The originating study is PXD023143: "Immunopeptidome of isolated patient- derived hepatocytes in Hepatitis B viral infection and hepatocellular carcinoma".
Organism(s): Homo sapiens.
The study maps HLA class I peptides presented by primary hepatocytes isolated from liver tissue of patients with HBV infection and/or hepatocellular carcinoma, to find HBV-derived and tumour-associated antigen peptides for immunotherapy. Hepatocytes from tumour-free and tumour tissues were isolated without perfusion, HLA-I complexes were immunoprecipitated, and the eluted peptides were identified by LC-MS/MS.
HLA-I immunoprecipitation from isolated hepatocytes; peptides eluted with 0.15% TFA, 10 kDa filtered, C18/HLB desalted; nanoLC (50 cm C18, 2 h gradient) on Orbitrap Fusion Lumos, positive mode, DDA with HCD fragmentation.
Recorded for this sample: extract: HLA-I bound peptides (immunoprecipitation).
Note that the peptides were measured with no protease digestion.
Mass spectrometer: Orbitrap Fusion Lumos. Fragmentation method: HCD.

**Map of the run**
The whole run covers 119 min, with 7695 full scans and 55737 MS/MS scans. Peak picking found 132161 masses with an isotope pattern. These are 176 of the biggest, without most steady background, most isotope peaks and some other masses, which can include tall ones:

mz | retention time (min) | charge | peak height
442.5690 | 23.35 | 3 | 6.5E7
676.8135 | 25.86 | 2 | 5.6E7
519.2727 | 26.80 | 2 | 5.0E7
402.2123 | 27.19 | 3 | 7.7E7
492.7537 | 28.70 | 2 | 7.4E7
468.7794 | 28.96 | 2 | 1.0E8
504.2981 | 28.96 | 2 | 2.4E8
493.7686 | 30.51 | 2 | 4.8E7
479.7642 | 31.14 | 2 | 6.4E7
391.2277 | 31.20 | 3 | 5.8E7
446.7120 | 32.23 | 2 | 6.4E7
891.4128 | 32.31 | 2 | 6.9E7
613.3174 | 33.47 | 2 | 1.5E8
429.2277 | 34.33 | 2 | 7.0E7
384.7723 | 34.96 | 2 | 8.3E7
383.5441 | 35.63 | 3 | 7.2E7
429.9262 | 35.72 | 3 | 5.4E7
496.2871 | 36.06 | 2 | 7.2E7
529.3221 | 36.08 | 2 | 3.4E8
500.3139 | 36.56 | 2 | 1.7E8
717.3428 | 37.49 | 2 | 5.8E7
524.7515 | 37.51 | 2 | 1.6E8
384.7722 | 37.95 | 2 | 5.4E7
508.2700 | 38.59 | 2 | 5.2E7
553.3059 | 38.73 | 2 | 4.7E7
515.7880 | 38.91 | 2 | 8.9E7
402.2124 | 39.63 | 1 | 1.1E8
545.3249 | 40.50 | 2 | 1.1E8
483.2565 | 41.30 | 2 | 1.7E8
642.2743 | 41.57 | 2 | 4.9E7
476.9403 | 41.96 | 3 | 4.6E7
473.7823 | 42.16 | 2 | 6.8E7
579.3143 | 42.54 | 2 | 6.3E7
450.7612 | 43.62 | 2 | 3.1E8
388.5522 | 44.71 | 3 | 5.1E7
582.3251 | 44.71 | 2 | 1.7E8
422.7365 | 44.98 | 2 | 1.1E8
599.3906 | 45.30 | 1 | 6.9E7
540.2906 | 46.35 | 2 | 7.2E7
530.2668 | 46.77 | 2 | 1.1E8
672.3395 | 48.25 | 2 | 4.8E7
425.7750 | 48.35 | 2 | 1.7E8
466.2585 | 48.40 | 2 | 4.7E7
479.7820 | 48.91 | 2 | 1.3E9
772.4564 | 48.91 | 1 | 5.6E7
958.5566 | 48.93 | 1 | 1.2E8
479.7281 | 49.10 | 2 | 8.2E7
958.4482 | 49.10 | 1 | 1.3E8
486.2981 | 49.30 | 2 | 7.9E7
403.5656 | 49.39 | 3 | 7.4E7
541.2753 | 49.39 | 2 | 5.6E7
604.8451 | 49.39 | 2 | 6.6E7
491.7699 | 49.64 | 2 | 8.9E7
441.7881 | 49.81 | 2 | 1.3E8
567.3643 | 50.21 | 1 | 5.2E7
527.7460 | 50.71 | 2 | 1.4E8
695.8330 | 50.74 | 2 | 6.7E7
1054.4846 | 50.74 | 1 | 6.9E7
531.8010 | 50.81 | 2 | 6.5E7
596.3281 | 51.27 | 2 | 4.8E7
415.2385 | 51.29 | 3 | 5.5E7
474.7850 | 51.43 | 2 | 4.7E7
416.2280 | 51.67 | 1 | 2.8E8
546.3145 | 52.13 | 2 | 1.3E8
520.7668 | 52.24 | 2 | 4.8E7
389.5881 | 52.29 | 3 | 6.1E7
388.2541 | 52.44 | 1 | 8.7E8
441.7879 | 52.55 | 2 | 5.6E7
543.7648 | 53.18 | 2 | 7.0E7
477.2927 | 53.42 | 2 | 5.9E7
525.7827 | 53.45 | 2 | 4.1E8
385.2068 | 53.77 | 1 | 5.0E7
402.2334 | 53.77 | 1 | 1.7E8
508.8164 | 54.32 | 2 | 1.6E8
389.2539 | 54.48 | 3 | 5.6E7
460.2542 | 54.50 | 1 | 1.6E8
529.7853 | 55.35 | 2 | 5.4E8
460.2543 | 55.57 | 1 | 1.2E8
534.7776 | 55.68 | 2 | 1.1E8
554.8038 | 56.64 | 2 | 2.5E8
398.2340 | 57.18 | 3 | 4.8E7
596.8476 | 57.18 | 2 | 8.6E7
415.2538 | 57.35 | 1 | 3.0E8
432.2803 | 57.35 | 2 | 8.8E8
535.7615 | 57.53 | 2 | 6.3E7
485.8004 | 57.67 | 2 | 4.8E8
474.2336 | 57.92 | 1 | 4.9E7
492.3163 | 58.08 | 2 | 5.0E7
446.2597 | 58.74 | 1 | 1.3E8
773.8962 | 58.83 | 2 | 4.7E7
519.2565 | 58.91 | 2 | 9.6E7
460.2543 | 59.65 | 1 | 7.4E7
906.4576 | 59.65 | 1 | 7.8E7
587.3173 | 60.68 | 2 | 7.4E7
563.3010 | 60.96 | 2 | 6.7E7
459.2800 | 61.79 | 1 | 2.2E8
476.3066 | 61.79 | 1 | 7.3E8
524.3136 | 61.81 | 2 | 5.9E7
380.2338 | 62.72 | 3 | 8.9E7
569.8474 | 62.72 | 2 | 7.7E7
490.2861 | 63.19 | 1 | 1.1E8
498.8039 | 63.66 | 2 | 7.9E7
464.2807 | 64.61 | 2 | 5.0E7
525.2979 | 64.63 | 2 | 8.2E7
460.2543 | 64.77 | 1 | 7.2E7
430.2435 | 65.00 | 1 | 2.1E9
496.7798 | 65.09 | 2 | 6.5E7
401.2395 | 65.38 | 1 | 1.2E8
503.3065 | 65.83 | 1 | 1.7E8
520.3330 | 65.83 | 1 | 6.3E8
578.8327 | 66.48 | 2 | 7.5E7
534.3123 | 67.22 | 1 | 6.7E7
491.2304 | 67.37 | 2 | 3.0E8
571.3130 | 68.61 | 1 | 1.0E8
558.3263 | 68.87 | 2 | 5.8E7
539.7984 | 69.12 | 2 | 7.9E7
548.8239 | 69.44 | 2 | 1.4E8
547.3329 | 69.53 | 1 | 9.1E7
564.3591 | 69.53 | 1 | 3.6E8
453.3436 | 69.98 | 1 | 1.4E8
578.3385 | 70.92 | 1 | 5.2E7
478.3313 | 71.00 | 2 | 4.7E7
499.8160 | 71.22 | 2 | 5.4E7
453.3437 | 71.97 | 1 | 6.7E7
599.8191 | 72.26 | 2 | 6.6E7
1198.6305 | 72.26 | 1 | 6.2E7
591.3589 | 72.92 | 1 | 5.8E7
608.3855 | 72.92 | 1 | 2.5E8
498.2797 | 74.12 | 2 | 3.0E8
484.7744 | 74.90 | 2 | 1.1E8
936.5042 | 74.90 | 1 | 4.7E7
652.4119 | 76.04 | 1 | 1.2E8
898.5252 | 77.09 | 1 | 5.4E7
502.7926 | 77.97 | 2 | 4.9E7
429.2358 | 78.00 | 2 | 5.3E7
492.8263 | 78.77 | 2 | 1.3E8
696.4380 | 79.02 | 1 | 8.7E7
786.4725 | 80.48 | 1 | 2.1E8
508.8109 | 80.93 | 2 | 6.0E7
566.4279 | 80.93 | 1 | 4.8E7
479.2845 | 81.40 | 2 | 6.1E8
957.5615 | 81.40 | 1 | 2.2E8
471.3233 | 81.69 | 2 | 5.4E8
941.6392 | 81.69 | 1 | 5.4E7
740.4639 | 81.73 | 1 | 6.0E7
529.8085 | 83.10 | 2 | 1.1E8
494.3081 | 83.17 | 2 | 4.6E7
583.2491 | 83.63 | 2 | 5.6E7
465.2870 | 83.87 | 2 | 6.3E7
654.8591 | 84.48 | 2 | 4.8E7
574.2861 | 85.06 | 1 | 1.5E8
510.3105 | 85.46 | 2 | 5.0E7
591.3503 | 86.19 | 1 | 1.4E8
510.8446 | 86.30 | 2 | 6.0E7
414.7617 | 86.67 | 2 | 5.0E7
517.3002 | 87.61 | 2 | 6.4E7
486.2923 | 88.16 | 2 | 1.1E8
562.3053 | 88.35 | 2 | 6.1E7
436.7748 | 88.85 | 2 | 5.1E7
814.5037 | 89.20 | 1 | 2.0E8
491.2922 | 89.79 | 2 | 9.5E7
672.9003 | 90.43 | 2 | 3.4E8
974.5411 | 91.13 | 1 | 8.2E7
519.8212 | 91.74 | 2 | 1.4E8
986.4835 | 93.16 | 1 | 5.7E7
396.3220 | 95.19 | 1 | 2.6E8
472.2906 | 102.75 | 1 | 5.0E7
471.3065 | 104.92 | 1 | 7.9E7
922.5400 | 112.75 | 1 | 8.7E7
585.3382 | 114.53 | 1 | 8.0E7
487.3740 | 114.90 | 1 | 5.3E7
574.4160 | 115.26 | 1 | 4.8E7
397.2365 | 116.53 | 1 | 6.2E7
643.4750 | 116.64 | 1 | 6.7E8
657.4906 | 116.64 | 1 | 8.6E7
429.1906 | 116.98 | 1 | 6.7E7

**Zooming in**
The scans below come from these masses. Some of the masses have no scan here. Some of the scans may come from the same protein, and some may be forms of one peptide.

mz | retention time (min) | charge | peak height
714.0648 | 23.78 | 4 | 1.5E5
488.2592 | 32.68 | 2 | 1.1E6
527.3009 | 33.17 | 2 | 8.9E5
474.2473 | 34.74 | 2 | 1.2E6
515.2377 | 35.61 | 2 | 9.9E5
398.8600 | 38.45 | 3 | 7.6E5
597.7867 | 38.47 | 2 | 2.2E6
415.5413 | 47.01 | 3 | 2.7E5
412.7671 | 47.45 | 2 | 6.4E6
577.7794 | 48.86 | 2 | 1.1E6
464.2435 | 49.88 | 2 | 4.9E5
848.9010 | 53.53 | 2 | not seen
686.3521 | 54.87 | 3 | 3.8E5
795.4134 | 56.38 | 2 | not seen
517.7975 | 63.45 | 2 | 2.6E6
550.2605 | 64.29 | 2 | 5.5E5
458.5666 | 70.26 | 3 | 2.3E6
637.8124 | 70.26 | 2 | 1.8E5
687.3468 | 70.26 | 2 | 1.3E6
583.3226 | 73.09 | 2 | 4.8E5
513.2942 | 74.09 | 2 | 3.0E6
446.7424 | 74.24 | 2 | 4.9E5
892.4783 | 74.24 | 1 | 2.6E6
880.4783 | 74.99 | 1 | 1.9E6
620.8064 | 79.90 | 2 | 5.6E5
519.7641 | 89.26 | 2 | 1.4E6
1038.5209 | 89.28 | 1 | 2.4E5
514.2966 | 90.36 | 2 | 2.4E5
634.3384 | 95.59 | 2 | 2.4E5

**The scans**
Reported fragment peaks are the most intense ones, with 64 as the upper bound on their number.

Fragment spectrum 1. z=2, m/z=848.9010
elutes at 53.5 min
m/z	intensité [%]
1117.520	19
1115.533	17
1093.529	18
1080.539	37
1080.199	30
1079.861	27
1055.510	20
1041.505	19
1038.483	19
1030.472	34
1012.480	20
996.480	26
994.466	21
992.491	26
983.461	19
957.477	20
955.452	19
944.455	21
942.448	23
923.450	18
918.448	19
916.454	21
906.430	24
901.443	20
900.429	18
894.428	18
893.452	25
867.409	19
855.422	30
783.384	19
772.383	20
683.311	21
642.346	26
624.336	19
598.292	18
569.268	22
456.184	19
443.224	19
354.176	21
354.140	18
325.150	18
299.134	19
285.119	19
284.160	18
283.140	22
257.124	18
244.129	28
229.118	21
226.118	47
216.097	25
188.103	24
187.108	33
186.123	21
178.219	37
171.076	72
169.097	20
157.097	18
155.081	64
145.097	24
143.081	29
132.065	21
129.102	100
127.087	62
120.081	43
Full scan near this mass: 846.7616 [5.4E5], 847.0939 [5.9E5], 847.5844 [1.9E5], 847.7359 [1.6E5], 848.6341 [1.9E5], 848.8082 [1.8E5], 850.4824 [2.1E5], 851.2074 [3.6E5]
Sequences that fit: unidentified

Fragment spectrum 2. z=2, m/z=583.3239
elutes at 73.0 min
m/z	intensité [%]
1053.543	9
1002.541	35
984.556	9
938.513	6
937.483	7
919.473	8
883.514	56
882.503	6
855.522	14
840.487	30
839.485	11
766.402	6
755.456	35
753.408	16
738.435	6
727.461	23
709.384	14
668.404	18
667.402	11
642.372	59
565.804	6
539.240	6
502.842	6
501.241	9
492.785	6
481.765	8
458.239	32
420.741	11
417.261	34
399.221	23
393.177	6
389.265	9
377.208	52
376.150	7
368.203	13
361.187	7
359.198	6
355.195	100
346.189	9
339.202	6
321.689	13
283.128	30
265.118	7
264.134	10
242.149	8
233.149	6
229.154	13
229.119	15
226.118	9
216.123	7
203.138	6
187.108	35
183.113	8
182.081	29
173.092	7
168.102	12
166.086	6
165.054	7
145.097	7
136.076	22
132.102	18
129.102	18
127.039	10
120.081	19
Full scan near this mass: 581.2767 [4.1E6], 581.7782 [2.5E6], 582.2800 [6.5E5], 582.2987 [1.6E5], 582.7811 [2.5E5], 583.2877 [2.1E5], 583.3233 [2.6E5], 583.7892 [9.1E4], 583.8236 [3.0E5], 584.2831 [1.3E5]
Sequences that fit:
- RLFPQLQTY, confident, 99%
From: Pleckstrin homology domain-containing family A member 7 (PLEKHA7, Q6IQ23)
Peak annotations: imm(F) 120.081, imm(Y) 136.076, y1 182.081, y2-H2O 265.118, y2 283.128, b5^2 321.689, internal PQL 339.202, a3 389.265, y3-H2O 393.177, b3 417.261, b8^2 492.785, b5 642.372, a6 727.461, b6-NH3 738.435, b6 755.456, a7 855.522, b7 883.514, b8 984.556

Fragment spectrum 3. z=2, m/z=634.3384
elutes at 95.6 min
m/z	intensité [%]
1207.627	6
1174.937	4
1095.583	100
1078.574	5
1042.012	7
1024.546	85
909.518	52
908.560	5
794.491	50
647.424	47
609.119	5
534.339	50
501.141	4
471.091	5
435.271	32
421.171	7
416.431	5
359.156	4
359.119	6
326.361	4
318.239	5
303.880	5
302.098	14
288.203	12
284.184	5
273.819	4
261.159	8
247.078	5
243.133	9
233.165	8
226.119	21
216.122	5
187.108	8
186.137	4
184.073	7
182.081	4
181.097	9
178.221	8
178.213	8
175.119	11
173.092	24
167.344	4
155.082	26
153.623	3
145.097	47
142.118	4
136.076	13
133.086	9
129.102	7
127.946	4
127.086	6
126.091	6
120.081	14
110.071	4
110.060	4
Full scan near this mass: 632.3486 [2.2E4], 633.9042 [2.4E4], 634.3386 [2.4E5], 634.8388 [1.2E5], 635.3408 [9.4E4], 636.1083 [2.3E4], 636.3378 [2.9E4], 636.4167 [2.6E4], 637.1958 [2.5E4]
Sequences that fit:
- ATADDFLVFLR, confident, 99%
From: Uridine diphosphate glucose pyrophosphatase NUDT22 (NUDT22, Q9BRQ3)
Peak annotations: imm(F) 120.081, a2 145.097, b2-H2O 155.082, b2 173.092, y1 175.119, b3-H2O 226.119, internal FL-CO 233.165, internal FL 261.159, y2 288.203, internal ADD 302.098, b4 359.156, y3 435.271, y4 534.339, y5 647.424, y6 794.491, y7 909.518, y8 1024.546, y9 1095.583

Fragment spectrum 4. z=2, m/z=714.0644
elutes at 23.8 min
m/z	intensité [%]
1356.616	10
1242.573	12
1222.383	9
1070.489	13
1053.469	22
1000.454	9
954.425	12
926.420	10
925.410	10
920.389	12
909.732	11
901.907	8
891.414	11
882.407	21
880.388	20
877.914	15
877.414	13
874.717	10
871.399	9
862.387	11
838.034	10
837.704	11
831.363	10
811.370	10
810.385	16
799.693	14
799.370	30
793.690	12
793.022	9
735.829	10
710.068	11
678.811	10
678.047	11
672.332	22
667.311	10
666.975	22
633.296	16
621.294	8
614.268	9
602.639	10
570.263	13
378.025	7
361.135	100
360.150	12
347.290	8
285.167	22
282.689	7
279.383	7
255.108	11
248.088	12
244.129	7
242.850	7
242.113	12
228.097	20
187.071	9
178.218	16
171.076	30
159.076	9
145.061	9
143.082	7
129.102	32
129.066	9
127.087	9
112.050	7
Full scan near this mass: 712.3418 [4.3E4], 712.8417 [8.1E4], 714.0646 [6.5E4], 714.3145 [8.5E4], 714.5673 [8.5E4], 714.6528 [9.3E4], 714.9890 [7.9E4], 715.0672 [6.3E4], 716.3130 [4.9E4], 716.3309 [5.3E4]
Sequences that fit: none found

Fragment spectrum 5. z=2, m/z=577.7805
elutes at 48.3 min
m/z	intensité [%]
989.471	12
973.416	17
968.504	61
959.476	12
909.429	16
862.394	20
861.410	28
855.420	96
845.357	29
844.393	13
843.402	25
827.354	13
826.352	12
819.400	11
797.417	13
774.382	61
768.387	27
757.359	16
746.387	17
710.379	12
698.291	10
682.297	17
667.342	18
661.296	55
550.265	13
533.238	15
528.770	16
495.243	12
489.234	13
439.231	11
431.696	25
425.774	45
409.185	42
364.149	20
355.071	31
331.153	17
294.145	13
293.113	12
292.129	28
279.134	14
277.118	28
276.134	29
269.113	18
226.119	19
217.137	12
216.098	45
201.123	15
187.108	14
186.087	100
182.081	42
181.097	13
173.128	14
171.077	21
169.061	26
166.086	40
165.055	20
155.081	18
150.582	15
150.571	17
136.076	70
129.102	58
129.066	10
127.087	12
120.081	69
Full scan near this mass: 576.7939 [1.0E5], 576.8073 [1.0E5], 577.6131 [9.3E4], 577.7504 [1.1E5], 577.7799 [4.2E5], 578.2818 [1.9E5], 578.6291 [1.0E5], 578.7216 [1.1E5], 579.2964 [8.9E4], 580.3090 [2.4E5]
Sequences that fit:
- KQM(ox)EQISQF, confident, 99%
From: Transgelin-2 (TAGLN2, P37802) (or a close relative)
Peak annotations: imm(F) 120.081, y1 166.086, y2-H2O 276.134, y2-NH3 277.118, y2 294.145, b5^2 331.153, y3-NH3 364.149, b8^2 495.243, b4 533.238, b5 661.296, b6-CH4SO 710.379, a6 746.387, b6-NH3 757.359, b6 774.382, b7-CH4SO 797.417, b7-H2O 843.402, b7-NH3 844.393, b7 861.410, b8 989.471

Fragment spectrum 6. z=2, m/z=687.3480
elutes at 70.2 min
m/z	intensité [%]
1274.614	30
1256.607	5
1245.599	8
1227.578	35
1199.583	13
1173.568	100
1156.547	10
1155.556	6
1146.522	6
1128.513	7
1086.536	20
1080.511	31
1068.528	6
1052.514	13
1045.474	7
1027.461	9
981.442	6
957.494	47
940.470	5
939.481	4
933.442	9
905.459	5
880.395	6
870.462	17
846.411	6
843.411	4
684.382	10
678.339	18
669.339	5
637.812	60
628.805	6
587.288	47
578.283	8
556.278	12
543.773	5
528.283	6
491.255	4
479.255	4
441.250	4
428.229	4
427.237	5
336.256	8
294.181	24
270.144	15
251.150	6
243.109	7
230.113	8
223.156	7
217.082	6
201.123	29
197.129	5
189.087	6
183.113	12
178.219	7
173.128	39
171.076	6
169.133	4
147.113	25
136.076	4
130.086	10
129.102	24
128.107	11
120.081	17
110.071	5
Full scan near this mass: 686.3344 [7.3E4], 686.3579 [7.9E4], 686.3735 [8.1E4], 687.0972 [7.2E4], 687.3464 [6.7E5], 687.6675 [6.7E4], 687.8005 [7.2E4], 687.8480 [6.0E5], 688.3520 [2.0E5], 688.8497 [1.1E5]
Sequences that fit:
- VTSESWRSFFK, confident, 99%
From: Serum amyloid A-4 protein (SAA4, P35542)
Peak annotations: imm(F) 120.081, y1-H2O 129.102, y1-NH3 130.086, y1 147.113, internal TS-H2O 171.076, a2 173.128, b2-H2O 183.113, internal TS 189.087, b2 201.123, internal SE 217.082, b3-H2O 270.144, y2 294.181, y3 441.250, y7^2 479.255, y4 528.283, y8^2 543.773, y9-H2O^2 578.283, y9^2 587.288, y10-H2O^2 628.805, y10^2 637.812, parent-H2O^2 678.339, y5 684.382, b7 846.411, y6 870.462, b8 933.442, y7-H2O 939.481, y7-NH3 940.470, y7 957.494, a9 1052.514, y8-H2O 1068.528, b9 1080.511, y8 1086.536, y9-H2O 1155.556, y9-NH3 1156.547, y9 1173.568, a10 1199.583, b10 1227.578, y10-H2O 1256.607, y10 1274.614

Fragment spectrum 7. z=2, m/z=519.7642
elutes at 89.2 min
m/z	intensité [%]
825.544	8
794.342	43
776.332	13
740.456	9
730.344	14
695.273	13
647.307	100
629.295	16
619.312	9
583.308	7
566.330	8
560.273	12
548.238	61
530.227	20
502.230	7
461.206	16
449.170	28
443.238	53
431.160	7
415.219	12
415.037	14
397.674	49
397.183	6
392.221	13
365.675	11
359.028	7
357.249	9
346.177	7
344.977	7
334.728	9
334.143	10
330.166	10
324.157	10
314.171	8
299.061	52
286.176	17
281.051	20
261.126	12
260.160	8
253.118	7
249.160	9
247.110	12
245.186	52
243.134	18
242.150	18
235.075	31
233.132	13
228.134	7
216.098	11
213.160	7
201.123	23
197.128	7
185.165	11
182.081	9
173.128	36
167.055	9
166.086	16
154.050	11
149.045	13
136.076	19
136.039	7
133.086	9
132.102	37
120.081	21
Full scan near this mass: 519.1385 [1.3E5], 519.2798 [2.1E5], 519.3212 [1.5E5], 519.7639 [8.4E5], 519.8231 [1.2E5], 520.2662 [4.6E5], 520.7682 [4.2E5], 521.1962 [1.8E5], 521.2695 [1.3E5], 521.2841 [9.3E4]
Sequences that fit:
- TVSMLDM(ox)LL, probable, 85%
- other, unlikely, 15%
From: MutS protein homolog 4 (MSH4, O15457)
Peak annotations: y1 132.102, a2 173.128, b2 201.123, y2 245.186, a3 260.160, y3 392.221, a6 619.312, b6-H2O 629.295, b6 647.307, b7-CH4SO 730.344, b7-H2O 776.332, b7 794.342

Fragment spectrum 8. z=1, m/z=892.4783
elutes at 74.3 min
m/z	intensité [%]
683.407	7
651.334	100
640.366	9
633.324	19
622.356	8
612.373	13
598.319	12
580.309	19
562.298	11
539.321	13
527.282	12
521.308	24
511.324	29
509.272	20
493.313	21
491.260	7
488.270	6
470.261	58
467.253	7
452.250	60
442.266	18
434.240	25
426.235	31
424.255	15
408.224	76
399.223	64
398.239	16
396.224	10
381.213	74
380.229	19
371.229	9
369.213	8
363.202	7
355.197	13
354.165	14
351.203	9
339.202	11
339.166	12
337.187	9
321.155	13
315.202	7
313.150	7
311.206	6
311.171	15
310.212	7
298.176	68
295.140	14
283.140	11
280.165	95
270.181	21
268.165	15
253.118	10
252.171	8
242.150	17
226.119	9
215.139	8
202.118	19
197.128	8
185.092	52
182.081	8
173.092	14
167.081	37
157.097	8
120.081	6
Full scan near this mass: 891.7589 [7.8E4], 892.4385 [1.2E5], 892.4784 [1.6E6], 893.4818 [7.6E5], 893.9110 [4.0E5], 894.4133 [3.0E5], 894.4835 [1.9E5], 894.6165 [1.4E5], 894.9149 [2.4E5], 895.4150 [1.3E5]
Sequences that fit:
- AGIPSITAY, confident, 99%
From: AP-1 complex subunit gamma-1 (AP1G1, O43747)
Peak annotations: y1 182.081, b3 242.150, y2 253.118, internal GIP 268.165, internal IPS-H2O 280.165, internal IPS 298.176, a4 311.206, b4 339.202, y3 354.165, internal GIPS 355.197, a5 398.239, internal PSIT 399.223, b5-H2O 408.224, b5 426.235, y4 467.253, internal PSITA 470.261, a6 511.324, b6-H2O 521.308, b6 539.321, a7 612.373, b7-H2O 622.356, y6-H2O 633.324, b7 640.366, y6 651.334

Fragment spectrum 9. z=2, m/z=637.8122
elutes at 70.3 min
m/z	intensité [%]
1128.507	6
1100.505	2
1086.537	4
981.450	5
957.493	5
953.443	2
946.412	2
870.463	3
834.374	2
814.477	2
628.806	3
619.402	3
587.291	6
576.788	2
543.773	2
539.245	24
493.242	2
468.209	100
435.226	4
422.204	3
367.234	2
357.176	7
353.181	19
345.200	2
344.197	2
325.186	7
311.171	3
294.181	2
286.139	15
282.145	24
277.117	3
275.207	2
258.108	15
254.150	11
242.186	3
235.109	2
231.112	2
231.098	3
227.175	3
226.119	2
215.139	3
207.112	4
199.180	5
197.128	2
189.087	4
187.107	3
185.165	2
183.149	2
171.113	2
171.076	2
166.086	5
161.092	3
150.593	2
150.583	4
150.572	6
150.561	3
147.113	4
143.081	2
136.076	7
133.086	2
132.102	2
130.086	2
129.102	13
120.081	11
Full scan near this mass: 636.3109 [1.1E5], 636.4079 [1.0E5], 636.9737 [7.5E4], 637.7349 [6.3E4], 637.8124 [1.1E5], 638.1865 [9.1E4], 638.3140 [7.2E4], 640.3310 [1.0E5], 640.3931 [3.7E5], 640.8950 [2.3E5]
Against scan 6, the neutral mass is about 99.07 Da lighter. The peaks in common include scan 6's y1, y2, y6, y7, y8, y8^2 and y9^2. Shifted by that mass: that scan's b8 to 834.374 (b7 here), b9 to 981.450 (b8 here), b10 to 1128.507 (b9 here).
Sequences that fit:
- TSESWRSFFK, confident, 99%
From: Serum amyloid A-4 protein (SAA4, P35542)
Peak annotations: imm(F) 120.081, y1-H2O 129.102, y1-NH3 130.086, y1 147.113, a2 161.092, b2-H2O 171.076, b2 189.087, y2 294.181, y8^2 543.773, y9^2 587.291, parent-H2O^2 628.806, b7 834.374, y6 870.463, a8 953.443, y7 957.493, b8 981.450, y8 1086.537, b9 1128.507

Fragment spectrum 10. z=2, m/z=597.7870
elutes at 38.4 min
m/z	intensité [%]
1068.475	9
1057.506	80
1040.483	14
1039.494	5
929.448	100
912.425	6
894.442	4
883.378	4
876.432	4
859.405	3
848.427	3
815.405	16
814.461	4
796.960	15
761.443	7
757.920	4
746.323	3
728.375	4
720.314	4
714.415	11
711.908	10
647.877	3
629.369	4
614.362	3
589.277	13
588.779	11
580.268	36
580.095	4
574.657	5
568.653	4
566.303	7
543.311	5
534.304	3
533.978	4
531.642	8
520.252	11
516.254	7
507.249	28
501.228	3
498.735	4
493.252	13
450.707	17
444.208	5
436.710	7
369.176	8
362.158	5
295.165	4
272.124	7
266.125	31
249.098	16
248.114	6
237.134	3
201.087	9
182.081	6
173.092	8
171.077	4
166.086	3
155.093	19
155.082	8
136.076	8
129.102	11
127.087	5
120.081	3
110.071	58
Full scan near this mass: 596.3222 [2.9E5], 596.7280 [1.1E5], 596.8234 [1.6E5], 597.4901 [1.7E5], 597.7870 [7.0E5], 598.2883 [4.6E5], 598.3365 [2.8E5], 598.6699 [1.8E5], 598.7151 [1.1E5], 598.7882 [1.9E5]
Sequences that fit:
- HQNSNRYLY, confident, 99%
From: Serum amyloid A-4 protein (SAA4, P35542)
Peak annotations: imm(H) 110.071, imm(Y) 136.076, y1 182.081, b2-H2O 248.114, b2-NH3 249.098, b2 266.125, y2 295.165, b3-H2O 362.158, b6^2 369.176, b7^2 450.707, b8-NH3^2 498.735, b8^2 507.249, y8-H2O^2 520.252, parent-H2O^2 588.779, parent-NH3^2 589.277, b6-NH3 720.314, y5 728.375, y6 815.405, b7-NH3 883.378, y7-NH3 912.425, y7 929.448, y8-H2O 1039.494, y8-NH3 1040.483, y8 1057.506

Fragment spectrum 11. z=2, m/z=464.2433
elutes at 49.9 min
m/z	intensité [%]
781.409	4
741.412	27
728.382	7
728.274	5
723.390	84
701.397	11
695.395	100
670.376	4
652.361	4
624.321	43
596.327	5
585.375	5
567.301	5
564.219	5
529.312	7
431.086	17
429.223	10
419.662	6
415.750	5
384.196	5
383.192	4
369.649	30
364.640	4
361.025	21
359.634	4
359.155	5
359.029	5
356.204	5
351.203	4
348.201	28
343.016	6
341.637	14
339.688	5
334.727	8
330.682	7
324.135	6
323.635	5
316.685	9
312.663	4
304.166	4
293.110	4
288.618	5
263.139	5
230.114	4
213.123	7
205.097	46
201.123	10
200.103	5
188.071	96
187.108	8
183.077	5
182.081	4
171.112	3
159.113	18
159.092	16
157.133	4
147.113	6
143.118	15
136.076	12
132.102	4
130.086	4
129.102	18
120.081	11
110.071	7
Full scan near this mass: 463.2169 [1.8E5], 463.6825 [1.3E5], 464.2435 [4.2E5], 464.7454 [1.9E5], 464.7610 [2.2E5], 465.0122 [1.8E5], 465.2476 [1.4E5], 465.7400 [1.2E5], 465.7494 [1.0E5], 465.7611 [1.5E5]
Sequences that fit:
- AQRGPGGVW, confident, 99%
From: Serum amyloid A-4 protein (SAA4, P35542)
Peak annotations: imm(W) 159.092, b2-NH3 183.077, b2 200.103, y1 205.097, y2 304.166, b7^2 312.663, b3 356.204, b6 567.301, a7 596.327, b7 624.321, a8 695.395, b8 723.390, y7 728.382

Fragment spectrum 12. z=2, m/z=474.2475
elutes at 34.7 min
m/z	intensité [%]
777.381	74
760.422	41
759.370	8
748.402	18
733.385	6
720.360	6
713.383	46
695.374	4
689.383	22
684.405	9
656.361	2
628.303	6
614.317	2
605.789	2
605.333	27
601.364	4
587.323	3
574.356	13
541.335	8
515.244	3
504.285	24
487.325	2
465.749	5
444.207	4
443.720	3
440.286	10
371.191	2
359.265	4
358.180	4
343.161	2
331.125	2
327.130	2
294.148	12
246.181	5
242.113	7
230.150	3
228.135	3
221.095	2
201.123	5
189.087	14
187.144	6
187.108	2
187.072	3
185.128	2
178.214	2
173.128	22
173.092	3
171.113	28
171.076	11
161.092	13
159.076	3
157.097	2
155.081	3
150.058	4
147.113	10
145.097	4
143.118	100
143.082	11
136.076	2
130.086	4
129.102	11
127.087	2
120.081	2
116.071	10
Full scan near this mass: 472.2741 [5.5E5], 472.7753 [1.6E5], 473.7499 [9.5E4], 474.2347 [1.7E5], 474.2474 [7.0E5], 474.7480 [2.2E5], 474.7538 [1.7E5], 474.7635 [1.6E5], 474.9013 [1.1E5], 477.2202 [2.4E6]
Sequences that fit:
- AVGDTPIM(ox)K, confident, 99%
From: Ubiquitin-like protein ATG12 (ATG12, O94817)
Peak annotations: y1-H2O 129.102, y1-NH3 130.086, a2 143.118, y1 147.113, internal VG 157.097, b2 171.113, b3 228.135, y2-CH4SO 230.150, y2 294.148, b4 343.161, internal PIM(ox) 358.180, y4-CH4SO 440.286, b5 444.207, y4 504.285, y5-CH4SO 541.335, y5-H2O 587.323, y5 605.333, y6-CH4SO 656.361, y7-CH4SO 713.383, y6 720.360, y7-H2O 759.370, y7 777.381

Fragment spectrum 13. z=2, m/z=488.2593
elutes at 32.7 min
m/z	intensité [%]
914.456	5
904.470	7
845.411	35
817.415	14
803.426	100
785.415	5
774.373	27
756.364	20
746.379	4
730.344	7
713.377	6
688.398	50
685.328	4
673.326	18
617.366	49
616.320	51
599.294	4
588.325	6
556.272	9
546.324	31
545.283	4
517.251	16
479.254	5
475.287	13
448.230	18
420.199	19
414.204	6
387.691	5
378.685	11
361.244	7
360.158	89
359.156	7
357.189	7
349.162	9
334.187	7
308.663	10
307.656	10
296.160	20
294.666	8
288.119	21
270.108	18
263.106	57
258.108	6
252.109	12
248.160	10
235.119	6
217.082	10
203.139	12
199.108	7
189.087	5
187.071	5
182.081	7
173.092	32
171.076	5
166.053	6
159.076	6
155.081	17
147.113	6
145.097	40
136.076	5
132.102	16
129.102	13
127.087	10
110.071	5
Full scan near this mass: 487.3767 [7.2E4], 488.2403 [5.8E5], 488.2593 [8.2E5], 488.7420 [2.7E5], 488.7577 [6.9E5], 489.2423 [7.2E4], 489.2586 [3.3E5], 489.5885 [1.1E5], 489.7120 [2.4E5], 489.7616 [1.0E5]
Sequences that fit:
- ATDAAANLTK, confident, 99%
From: NAD(P) transhydrogenase, mitochondrial (NNT, Q13423)
Peak annotations: y1-H2O 129.102, a2 145.097, y1 147.113, b2-H2O 155.081, b2 173.092, y2 248.160, internal DAA 258.108, b3-H2O 270.108, b3 288.119, b4 359.156, y3 361.244, y4 475.287, parent-H2O^2 479.254, y5 546.324, y6 617.366, y7 688.398, y8-H2O 785.415, y8 803.426, y9 904.470
Looks chimeric with: VPHNPAPPM(ox), charge 2, m/z 488.24; its peaks: y1 166.053, y2 263.106, b3 334.187, y3 360.158, b4 448.230, b5 545.283, b6 616.320, b7 713.377

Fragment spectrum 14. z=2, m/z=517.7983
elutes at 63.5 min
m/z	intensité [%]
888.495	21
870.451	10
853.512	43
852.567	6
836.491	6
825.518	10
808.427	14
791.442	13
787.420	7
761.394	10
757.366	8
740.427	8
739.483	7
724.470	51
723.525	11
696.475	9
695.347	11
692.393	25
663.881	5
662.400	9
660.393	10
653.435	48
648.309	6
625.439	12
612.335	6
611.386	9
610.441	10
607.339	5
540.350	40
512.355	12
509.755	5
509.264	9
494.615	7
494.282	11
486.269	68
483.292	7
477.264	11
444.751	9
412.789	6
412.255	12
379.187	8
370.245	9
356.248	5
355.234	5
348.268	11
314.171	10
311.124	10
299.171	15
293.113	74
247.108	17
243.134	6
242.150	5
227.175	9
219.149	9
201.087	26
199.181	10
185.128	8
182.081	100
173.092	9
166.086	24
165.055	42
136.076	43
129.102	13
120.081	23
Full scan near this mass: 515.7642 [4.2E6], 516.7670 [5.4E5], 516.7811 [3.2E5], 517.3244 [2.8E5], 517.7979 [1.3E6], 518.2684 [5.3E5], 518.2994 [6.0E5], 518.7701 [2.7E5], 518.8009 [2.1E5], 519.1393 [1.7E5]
Sequences that fit:
- KIQGIIAEY, confident, 99%
From: TBC1 domain family member 9 (TBC1D9, Q6ZT07)
Peak annotations: imm(Y) 136.076, internal AE-CO 173.092, y1 182.081, internal IA 185.128, internal II-CO 199.181, internal AE 201.087, internal II 227.175, internal IQ 242.150, y2-H2O 293.113, internal IQG 299.171, y2 311.124, internal IAE 314.171, internal GIIA 355.234, b3 370.245, internal IQGI 412.255, a5 512.355, b5 540.350, a6 625.439, b6 653.435, a7 696.475, b7 724.470, a8 825.518, b8-NH3 836.491, b8 853.512

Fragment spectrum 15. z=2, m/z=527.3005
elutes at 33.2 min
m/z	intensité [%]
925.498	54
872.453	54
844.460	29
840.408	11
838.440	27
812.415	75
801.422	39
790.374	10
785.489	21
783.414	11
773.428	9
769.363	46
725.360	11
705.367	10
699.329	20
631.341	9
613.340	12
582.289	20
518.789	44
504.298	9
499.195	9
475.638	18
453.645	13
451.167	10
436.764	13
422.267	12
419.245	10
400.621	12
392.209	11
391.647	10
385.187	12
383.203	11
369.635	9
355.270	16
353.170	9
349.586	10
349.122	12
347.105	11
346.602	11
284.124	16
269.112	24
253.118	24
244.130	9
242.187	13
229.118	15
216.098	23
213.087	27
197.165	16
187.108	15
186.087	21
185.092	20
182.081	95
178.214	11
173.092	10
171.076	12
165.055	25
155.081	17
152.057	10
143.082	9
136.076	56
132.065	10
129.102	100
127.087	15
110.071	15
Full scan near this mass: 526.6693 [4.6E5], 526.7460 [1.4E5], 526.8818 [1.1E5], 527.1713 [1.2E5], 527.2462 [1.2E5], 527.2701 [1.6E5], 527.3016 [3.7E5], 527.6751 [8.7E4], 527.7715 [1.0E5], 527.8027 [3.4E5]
Sequences that fit:
- KLLKTSNSY, confident, 99%
From: AP-1 complex subunit gamma-1 (AP1G1, O43747)
Peak annotations: imm(Y) 136.076, y1 182.081, b2 242.187, y2 269.112, b3 355.270, b8^2 436.764, parent-NH3^2 518.789, y6 699.329, b7 785.489, y7 812.415, y8 925.498
Looks chimeric with: SQIRQSTAY, charge 2, m/z 527.27; its peaks: b2 216.098, y2 253.118, b5 613.340, y6 725.360, b7 801.422, y7 838.440, b8 872.453

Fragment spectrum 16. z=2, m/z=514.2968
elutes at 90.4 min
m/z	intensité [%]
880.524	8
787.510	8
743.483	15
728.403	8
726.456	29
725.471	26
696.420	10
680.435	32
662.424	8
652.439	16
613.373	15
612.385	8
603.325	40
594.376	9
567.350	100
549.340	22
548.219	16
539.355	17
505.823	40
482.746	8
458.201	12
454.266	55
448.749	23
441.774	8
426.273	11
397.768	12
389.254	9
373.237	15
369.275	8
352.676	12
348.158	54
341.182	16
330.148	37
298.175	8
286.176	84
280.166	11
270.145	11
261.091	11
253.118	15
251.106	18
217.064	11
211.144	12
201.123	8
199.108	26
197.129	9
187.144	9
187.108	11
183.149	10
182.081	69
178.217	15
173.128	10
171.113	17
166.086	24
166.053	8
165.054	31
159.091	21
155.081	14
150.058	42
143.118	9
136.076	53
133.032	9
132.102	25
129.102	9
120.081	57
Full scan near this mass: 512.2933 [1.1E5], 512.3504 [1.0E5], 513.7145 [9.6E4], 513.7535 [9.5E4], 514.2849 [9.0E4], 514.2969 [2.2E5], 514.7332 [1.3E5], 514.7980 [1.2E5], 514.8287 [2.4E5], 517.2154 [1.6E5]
Sequences that fit:
- IPATALLPTM, confident, 99%
From: Splicing factor U2AF 65 kDa subunit (U2AF2, P26368)
Peak annotations: y1 150.058, a2 183.149, b2 211.144, y2 251.106, internal PAT 270.145, internal TAL 286.176, y3-H2O 330.148, internal PATA 341.182, y3 348.158, a5 426.273, b5 454.266, a6 539.355, b6-H2O 549.340, b6 567.350, a7 652.439, b7-H2O 662.424, b7 680.435, y7-H2O 728.403

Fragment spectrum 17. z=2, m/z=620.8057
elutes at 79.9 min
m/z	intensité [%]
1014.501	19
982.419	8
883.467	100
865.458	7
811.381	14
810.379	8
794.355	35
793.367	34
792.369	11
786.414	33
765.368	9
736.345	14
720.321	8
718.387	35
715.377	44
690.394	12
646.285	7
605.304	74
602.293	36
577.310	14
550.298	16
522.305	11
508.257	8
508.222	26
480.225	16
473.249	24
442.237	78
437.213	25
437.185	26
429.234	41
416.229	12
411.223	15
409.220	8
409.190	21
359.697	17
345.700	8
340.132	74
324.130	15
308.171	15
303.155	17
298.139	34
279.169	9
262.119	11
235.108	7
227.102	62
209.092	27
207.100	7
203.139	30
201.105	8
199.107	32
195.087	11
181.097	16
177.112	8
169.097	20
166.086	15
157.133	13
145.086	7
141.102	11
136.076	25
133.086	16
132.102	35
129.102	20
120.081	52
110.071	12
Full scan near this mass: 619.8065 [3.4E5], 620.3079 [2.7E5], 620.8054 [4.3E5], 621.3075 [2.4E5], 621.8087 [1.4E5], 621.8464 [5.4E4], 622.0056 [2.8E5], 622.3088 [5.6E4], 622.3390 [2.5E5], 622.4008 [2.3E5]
Sequences that fit:
- EPMPALEGHIF, confident, 99%
From: Xylulose kinase (XYLB, O75191)
Peak annotations: imm(H) 110.071, imm(F) 120.081, internal PA-CO 141.102, y1 166.086, internal PA 169.097, internal GH 195.087, a2 199.107, b2-H2O 209.092, b2 227.102, y2 279.169, internal GHI 308.171, internal EGH 324.130, b3-H2O 340.132, internal PALE 411.223, y3 416.229, b4-H2O 437.185, internal LEGH 437.213, y8^2 442.237, y4 473.249, b5-H2O 508.222, y5 602.293, internal PALEGH 605.304, y6 715.377, y7 786.414, y8-H2O 865.458, y8 883.467, y9 1014.501

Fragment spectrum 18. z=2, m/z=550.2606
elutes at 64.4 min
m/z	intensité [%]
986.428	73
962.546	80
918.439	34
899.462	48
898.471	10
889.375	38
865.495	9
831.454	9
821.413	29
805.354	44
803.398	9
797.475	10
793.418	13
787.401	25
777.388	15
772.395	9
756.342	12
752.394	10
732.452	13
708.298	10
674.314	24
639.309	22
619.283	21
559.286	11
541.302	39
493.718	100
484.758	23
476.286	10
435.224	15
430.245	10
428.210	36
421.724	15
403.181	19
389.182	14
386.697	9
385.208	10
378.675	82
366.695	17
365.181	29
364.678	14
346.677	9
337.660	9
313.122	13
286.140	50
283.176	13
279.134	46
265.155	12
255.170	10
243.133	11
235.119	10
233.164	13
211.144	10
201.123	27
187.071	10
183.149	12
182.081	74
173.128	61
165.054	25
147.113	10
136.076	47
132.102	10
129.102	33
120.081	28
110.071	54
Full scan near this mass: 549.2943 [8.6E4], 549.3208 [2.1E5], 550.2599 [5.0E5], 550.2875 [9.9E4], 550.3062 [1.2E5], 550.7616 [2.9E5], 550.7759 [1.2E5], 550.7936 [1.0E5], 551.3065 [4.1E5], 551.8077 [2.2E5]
Sequences that fit:
- LPGKFEDMY, confident, 99%
From: MAP kinase-interacting serine/threonine-protein kinase 1 (MKNK1, Q9BUB5)
Peak annotations: imm(F) 120.081, imm(Y) 136.076, y1 182.081, a2 183.149, b2 211.144, internal PGK 283.176, y2 313.122, internal PGKF 430.245, y8^2 493.718, internal PGKFE 559.286, internal PGKFED 674.314, b7 787.401, y7 889.375, b8 918.439, y8 986.428

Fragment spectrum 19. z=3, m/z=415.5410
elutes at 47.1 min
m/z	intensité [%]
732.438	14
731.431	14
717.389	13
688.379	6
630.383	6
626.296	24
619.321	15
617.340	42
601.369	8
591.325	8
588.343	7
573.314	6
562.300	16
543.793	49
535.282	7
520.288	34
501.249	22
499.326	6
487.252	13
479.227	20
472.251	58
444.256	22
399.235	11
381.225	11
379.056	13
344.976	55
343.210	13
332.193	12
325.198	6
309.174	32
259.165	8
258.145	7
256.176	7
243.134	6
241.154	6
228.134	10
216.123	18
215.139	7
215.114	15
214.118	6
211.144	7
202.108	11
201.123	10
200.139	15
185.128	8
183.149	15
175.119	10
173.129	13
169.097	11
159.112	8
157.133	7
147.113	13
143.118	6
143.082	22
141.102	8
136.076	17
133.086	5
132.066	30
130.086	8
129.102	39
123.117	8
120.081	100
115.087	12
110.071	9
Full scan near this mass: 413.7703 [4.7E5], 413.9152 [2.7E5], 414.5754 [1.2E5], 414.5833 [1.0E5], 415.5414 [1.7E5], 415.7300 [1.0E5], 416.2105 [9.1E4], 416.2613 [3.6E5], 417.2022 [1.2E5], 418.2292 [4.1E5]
Sequences that fit:
- RVSEFFM(ox)NAK, confident, 99%
From: Inhibitor of growth protein 3 (ING3, Q9NXR8)
Peak annotations: b2-NH3^2 120.081, y1-H2O 129.102, y1-NH3 130.086, y1 147.113, y2-H2O 200.139, y2-NH3 201.123, b2 256.176, b3-H2O 325.198, y3 332.193, b3 343.210, a4 444.256, b4 472.251, y4 479.227, y5-CH4SO 562.300, a5 591.325, b5 619.321, y5 626.296

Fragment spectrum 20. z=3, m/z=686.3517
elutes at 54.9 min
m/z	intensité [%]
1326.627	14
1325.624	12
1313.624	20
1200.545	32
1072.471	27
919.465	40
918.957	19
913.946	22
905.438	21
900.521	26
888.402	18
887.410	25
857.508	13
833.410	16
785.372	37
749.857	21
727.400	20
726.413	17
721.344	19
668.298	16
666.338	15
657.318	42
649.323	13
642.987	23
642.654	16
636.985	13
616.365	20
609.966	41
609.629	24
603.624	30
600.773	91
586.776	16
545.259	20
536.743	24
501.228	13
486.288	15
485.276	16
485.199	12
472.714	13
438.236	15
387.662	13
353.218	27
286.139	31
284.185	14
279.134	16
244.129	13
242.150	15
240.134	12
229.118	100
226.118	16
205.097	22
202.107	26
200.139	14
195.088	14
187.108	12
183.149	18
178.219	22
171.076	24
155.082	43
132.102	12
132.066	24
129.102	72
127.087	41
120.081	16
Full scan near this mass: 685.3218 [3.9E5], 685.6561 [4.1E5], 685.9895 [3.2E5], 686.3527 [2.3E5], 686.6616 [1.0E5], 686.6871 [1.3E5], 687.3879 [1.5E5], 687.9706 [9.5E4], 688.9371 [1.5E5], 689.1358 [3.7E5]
Sequences that fit:
- SDDHYRVAGAQIQGAKEVL, confident, 99%
From: NAD(P) transhydrogenase, mitochondrial (NNT, Q13423)
Peak annotations: y1 132.102, b6^2 387.662, b8^2 472.714, b9^2 501.228, b10^2 536.743, b11^2 600.773, y6 616.365, b12^2 657.318, b13^2 721.344, y7-H2O 726.413, y7-NH3 727.400, b14^2 749.857, b15^2 785.372, y8 857.508, b17-NH3^2 905.438, b17^2 913.946, b10 1072.471, b11 1200.545, b12 1313.624

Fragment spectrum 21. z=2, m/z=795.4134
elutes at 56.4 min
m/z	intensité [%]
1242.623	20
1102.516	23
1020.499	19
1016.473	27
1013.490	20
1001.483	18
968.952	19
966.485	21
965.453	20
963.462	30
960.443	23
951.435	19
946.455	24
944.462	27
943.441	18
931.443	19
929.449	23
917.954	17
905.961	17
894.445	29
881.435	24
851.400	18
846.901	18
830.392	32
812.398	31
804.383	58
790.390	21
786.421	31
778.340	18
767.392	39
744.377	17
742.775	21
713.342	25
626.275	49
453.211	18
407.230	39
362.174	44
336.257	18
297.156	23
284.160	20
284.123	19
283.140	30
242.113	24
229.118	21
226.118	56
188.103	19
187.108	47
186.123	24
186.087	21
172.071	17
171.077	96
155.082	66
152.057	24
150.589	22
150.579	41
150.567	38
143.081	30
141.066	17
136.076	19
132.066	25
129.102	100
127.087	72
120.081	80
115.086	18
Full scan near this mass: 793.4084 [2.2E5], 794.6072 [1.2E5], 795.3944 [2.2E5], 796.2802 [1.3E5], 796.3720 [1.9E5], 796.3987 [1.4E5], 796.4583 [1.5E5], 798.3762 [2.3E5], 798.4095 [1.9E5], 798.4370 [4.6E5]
Sequences that fit: unknown

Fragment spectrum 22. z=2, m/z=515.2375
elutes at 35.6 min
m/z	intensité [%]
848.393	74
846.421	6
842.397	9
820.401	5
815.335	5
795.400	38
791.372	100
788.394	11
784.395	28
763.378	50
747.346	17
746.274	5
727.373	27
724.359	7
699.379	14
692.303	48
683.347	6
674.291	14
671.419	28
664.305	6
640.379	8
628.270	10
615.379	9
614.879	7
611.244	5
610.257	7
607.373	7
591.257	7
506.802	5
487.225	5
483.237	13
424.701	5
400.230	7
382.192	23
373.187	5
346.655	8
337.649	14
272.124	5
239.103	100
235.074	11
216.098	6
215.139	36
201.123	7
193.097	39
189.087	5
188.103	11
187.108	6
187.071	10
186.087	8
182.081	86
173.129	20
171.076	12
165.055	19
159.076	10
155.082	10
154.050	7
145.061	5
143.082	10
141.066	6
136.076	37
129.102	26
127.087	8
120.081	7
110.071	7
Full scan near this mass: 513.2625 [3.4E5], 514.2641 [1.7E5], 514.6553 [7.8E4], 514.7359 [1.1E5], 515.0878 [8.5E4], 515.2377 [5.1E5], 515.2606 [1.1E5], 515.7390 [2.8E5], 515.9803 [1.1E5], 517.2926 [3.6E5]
Sequences that fit:
- SM(ox)ARETVGY, confident, 99%
From: Inhibitor of growth protein 3 (ING3, Q9NXR8)
Peak annotations: imm(Y) 136.076, b2-CH4SO 171.076, internal TV-CO 173.129, y1 182.081, internal TV 201.123, b2 235.074, y2 239.103, b6-H2O^2 337.649, b6^2 346.655, b8^2 424.701, parent-CH4SO^2 483.237, b5 591.257, a6 664.305, b6-H2O 674.291, b6 692.303, y6 724.359, b7-CH4SO 727.373, a7 763.378, b8-CH4SO 784.395, b7 791.372, y7 795.400, a8 820.401, b8 848.393

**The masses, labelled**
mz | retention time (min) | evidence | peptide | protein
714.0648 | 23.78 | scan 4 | unknown | -
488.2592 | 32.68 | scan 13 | ATDAAANLTK | NNT
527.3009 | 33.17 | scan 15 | KLLKTSNSY | AP1G1
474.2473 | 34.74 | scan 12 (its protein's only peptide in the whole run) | AVGDTPIM(ox)K | ATG12 (rests on one peptide)
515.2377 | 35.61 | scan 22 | SM(ox)ARETVGY | ING3
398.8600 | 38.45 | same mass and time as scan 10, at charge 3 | HQNSNRYLY | SAA4
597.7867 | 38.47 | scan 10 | HQNSNRYLY | SAA4
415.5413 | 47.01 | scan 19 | RVSEFFM(ox)NAK | ING3
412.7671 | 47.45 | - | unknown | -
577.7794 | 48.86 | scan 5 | KQM(ox)EQISQF | TAGLN2 (or a close relative)
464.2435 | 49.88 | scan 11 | AQRGPGGVW | SAA4
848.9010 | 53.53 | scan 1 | unknown | -
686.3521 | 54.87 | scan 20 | SDDHYRVAGAQIQGAKEVL | NNT
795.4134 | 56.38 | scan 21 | unknown | -
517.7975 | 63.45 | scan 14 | KIQGIIAEY | TBC1D9
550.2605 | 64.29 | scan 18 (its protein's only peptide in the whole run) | LPGKFEDMY | MKNK1 (rests on one peptide)
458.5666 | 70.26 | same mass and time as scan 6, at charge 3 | VTSESWRSFFK | SAA4
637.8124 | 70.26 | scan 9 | TSESWRSFFK | SAA4
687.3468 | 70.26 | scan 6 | VTSESWRSFFK | SAA4
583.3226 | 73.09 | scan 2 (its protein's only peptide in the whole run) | RLFPQLQTY | PLEKHA7 (rests on one peptide)
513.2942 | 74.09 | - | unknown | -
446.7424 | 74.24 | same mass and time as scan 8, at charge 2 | AGIPSITAY | AP1G1
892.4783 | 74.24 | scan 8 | AGIPSITAY | AP1G1
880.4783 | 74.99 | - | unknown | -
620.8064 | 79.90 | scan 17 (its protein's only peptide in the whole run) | EPMPALEGHIF | XYLB (rests on one peptide)
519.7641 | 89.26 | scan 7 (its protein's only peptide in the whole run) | TVSMLDM(ox)LL | MSH4 (rests on one peptide)
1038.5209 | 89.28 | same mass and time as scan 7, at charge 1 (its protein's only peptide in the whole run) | TVSMLDM(ox)LL | MSH4 (rests on one peptide)
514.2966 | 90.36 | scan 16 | IPATALLPTM | U2AF2
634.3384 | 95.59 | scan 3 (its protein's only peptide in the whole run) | ATADDFLVFLR | NUDT22 (rests on one peptide)

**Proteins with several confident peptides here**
- Scans 6, 9, 10 and 11: 4 peptides of Serum amyloid A-4 protein (SAA4, P35542). These scans cover residues 16-26, 47-55 and 63-71 of its 130 residues.
- Scans 8 and 15: 2 peptides of AP-1 complex subunit gamma-1 (AP1G1, O43747). These scans cover residues 144-152 and 702-710 of its 822 residues.
- Scans 13 and 20: 2 peptides of NAD(P) transhydrogenase, mitochondrial (NNT, Q13423). These scans cover residues 102-120 and 730-739 of its 1086 residues.
- Scans 19 and 22: 2 peptides of Inhibitor of growth protein 3 (ING3, Q9NXR8). These scans cover residues 42-51 and 267-275 of its 418 residues.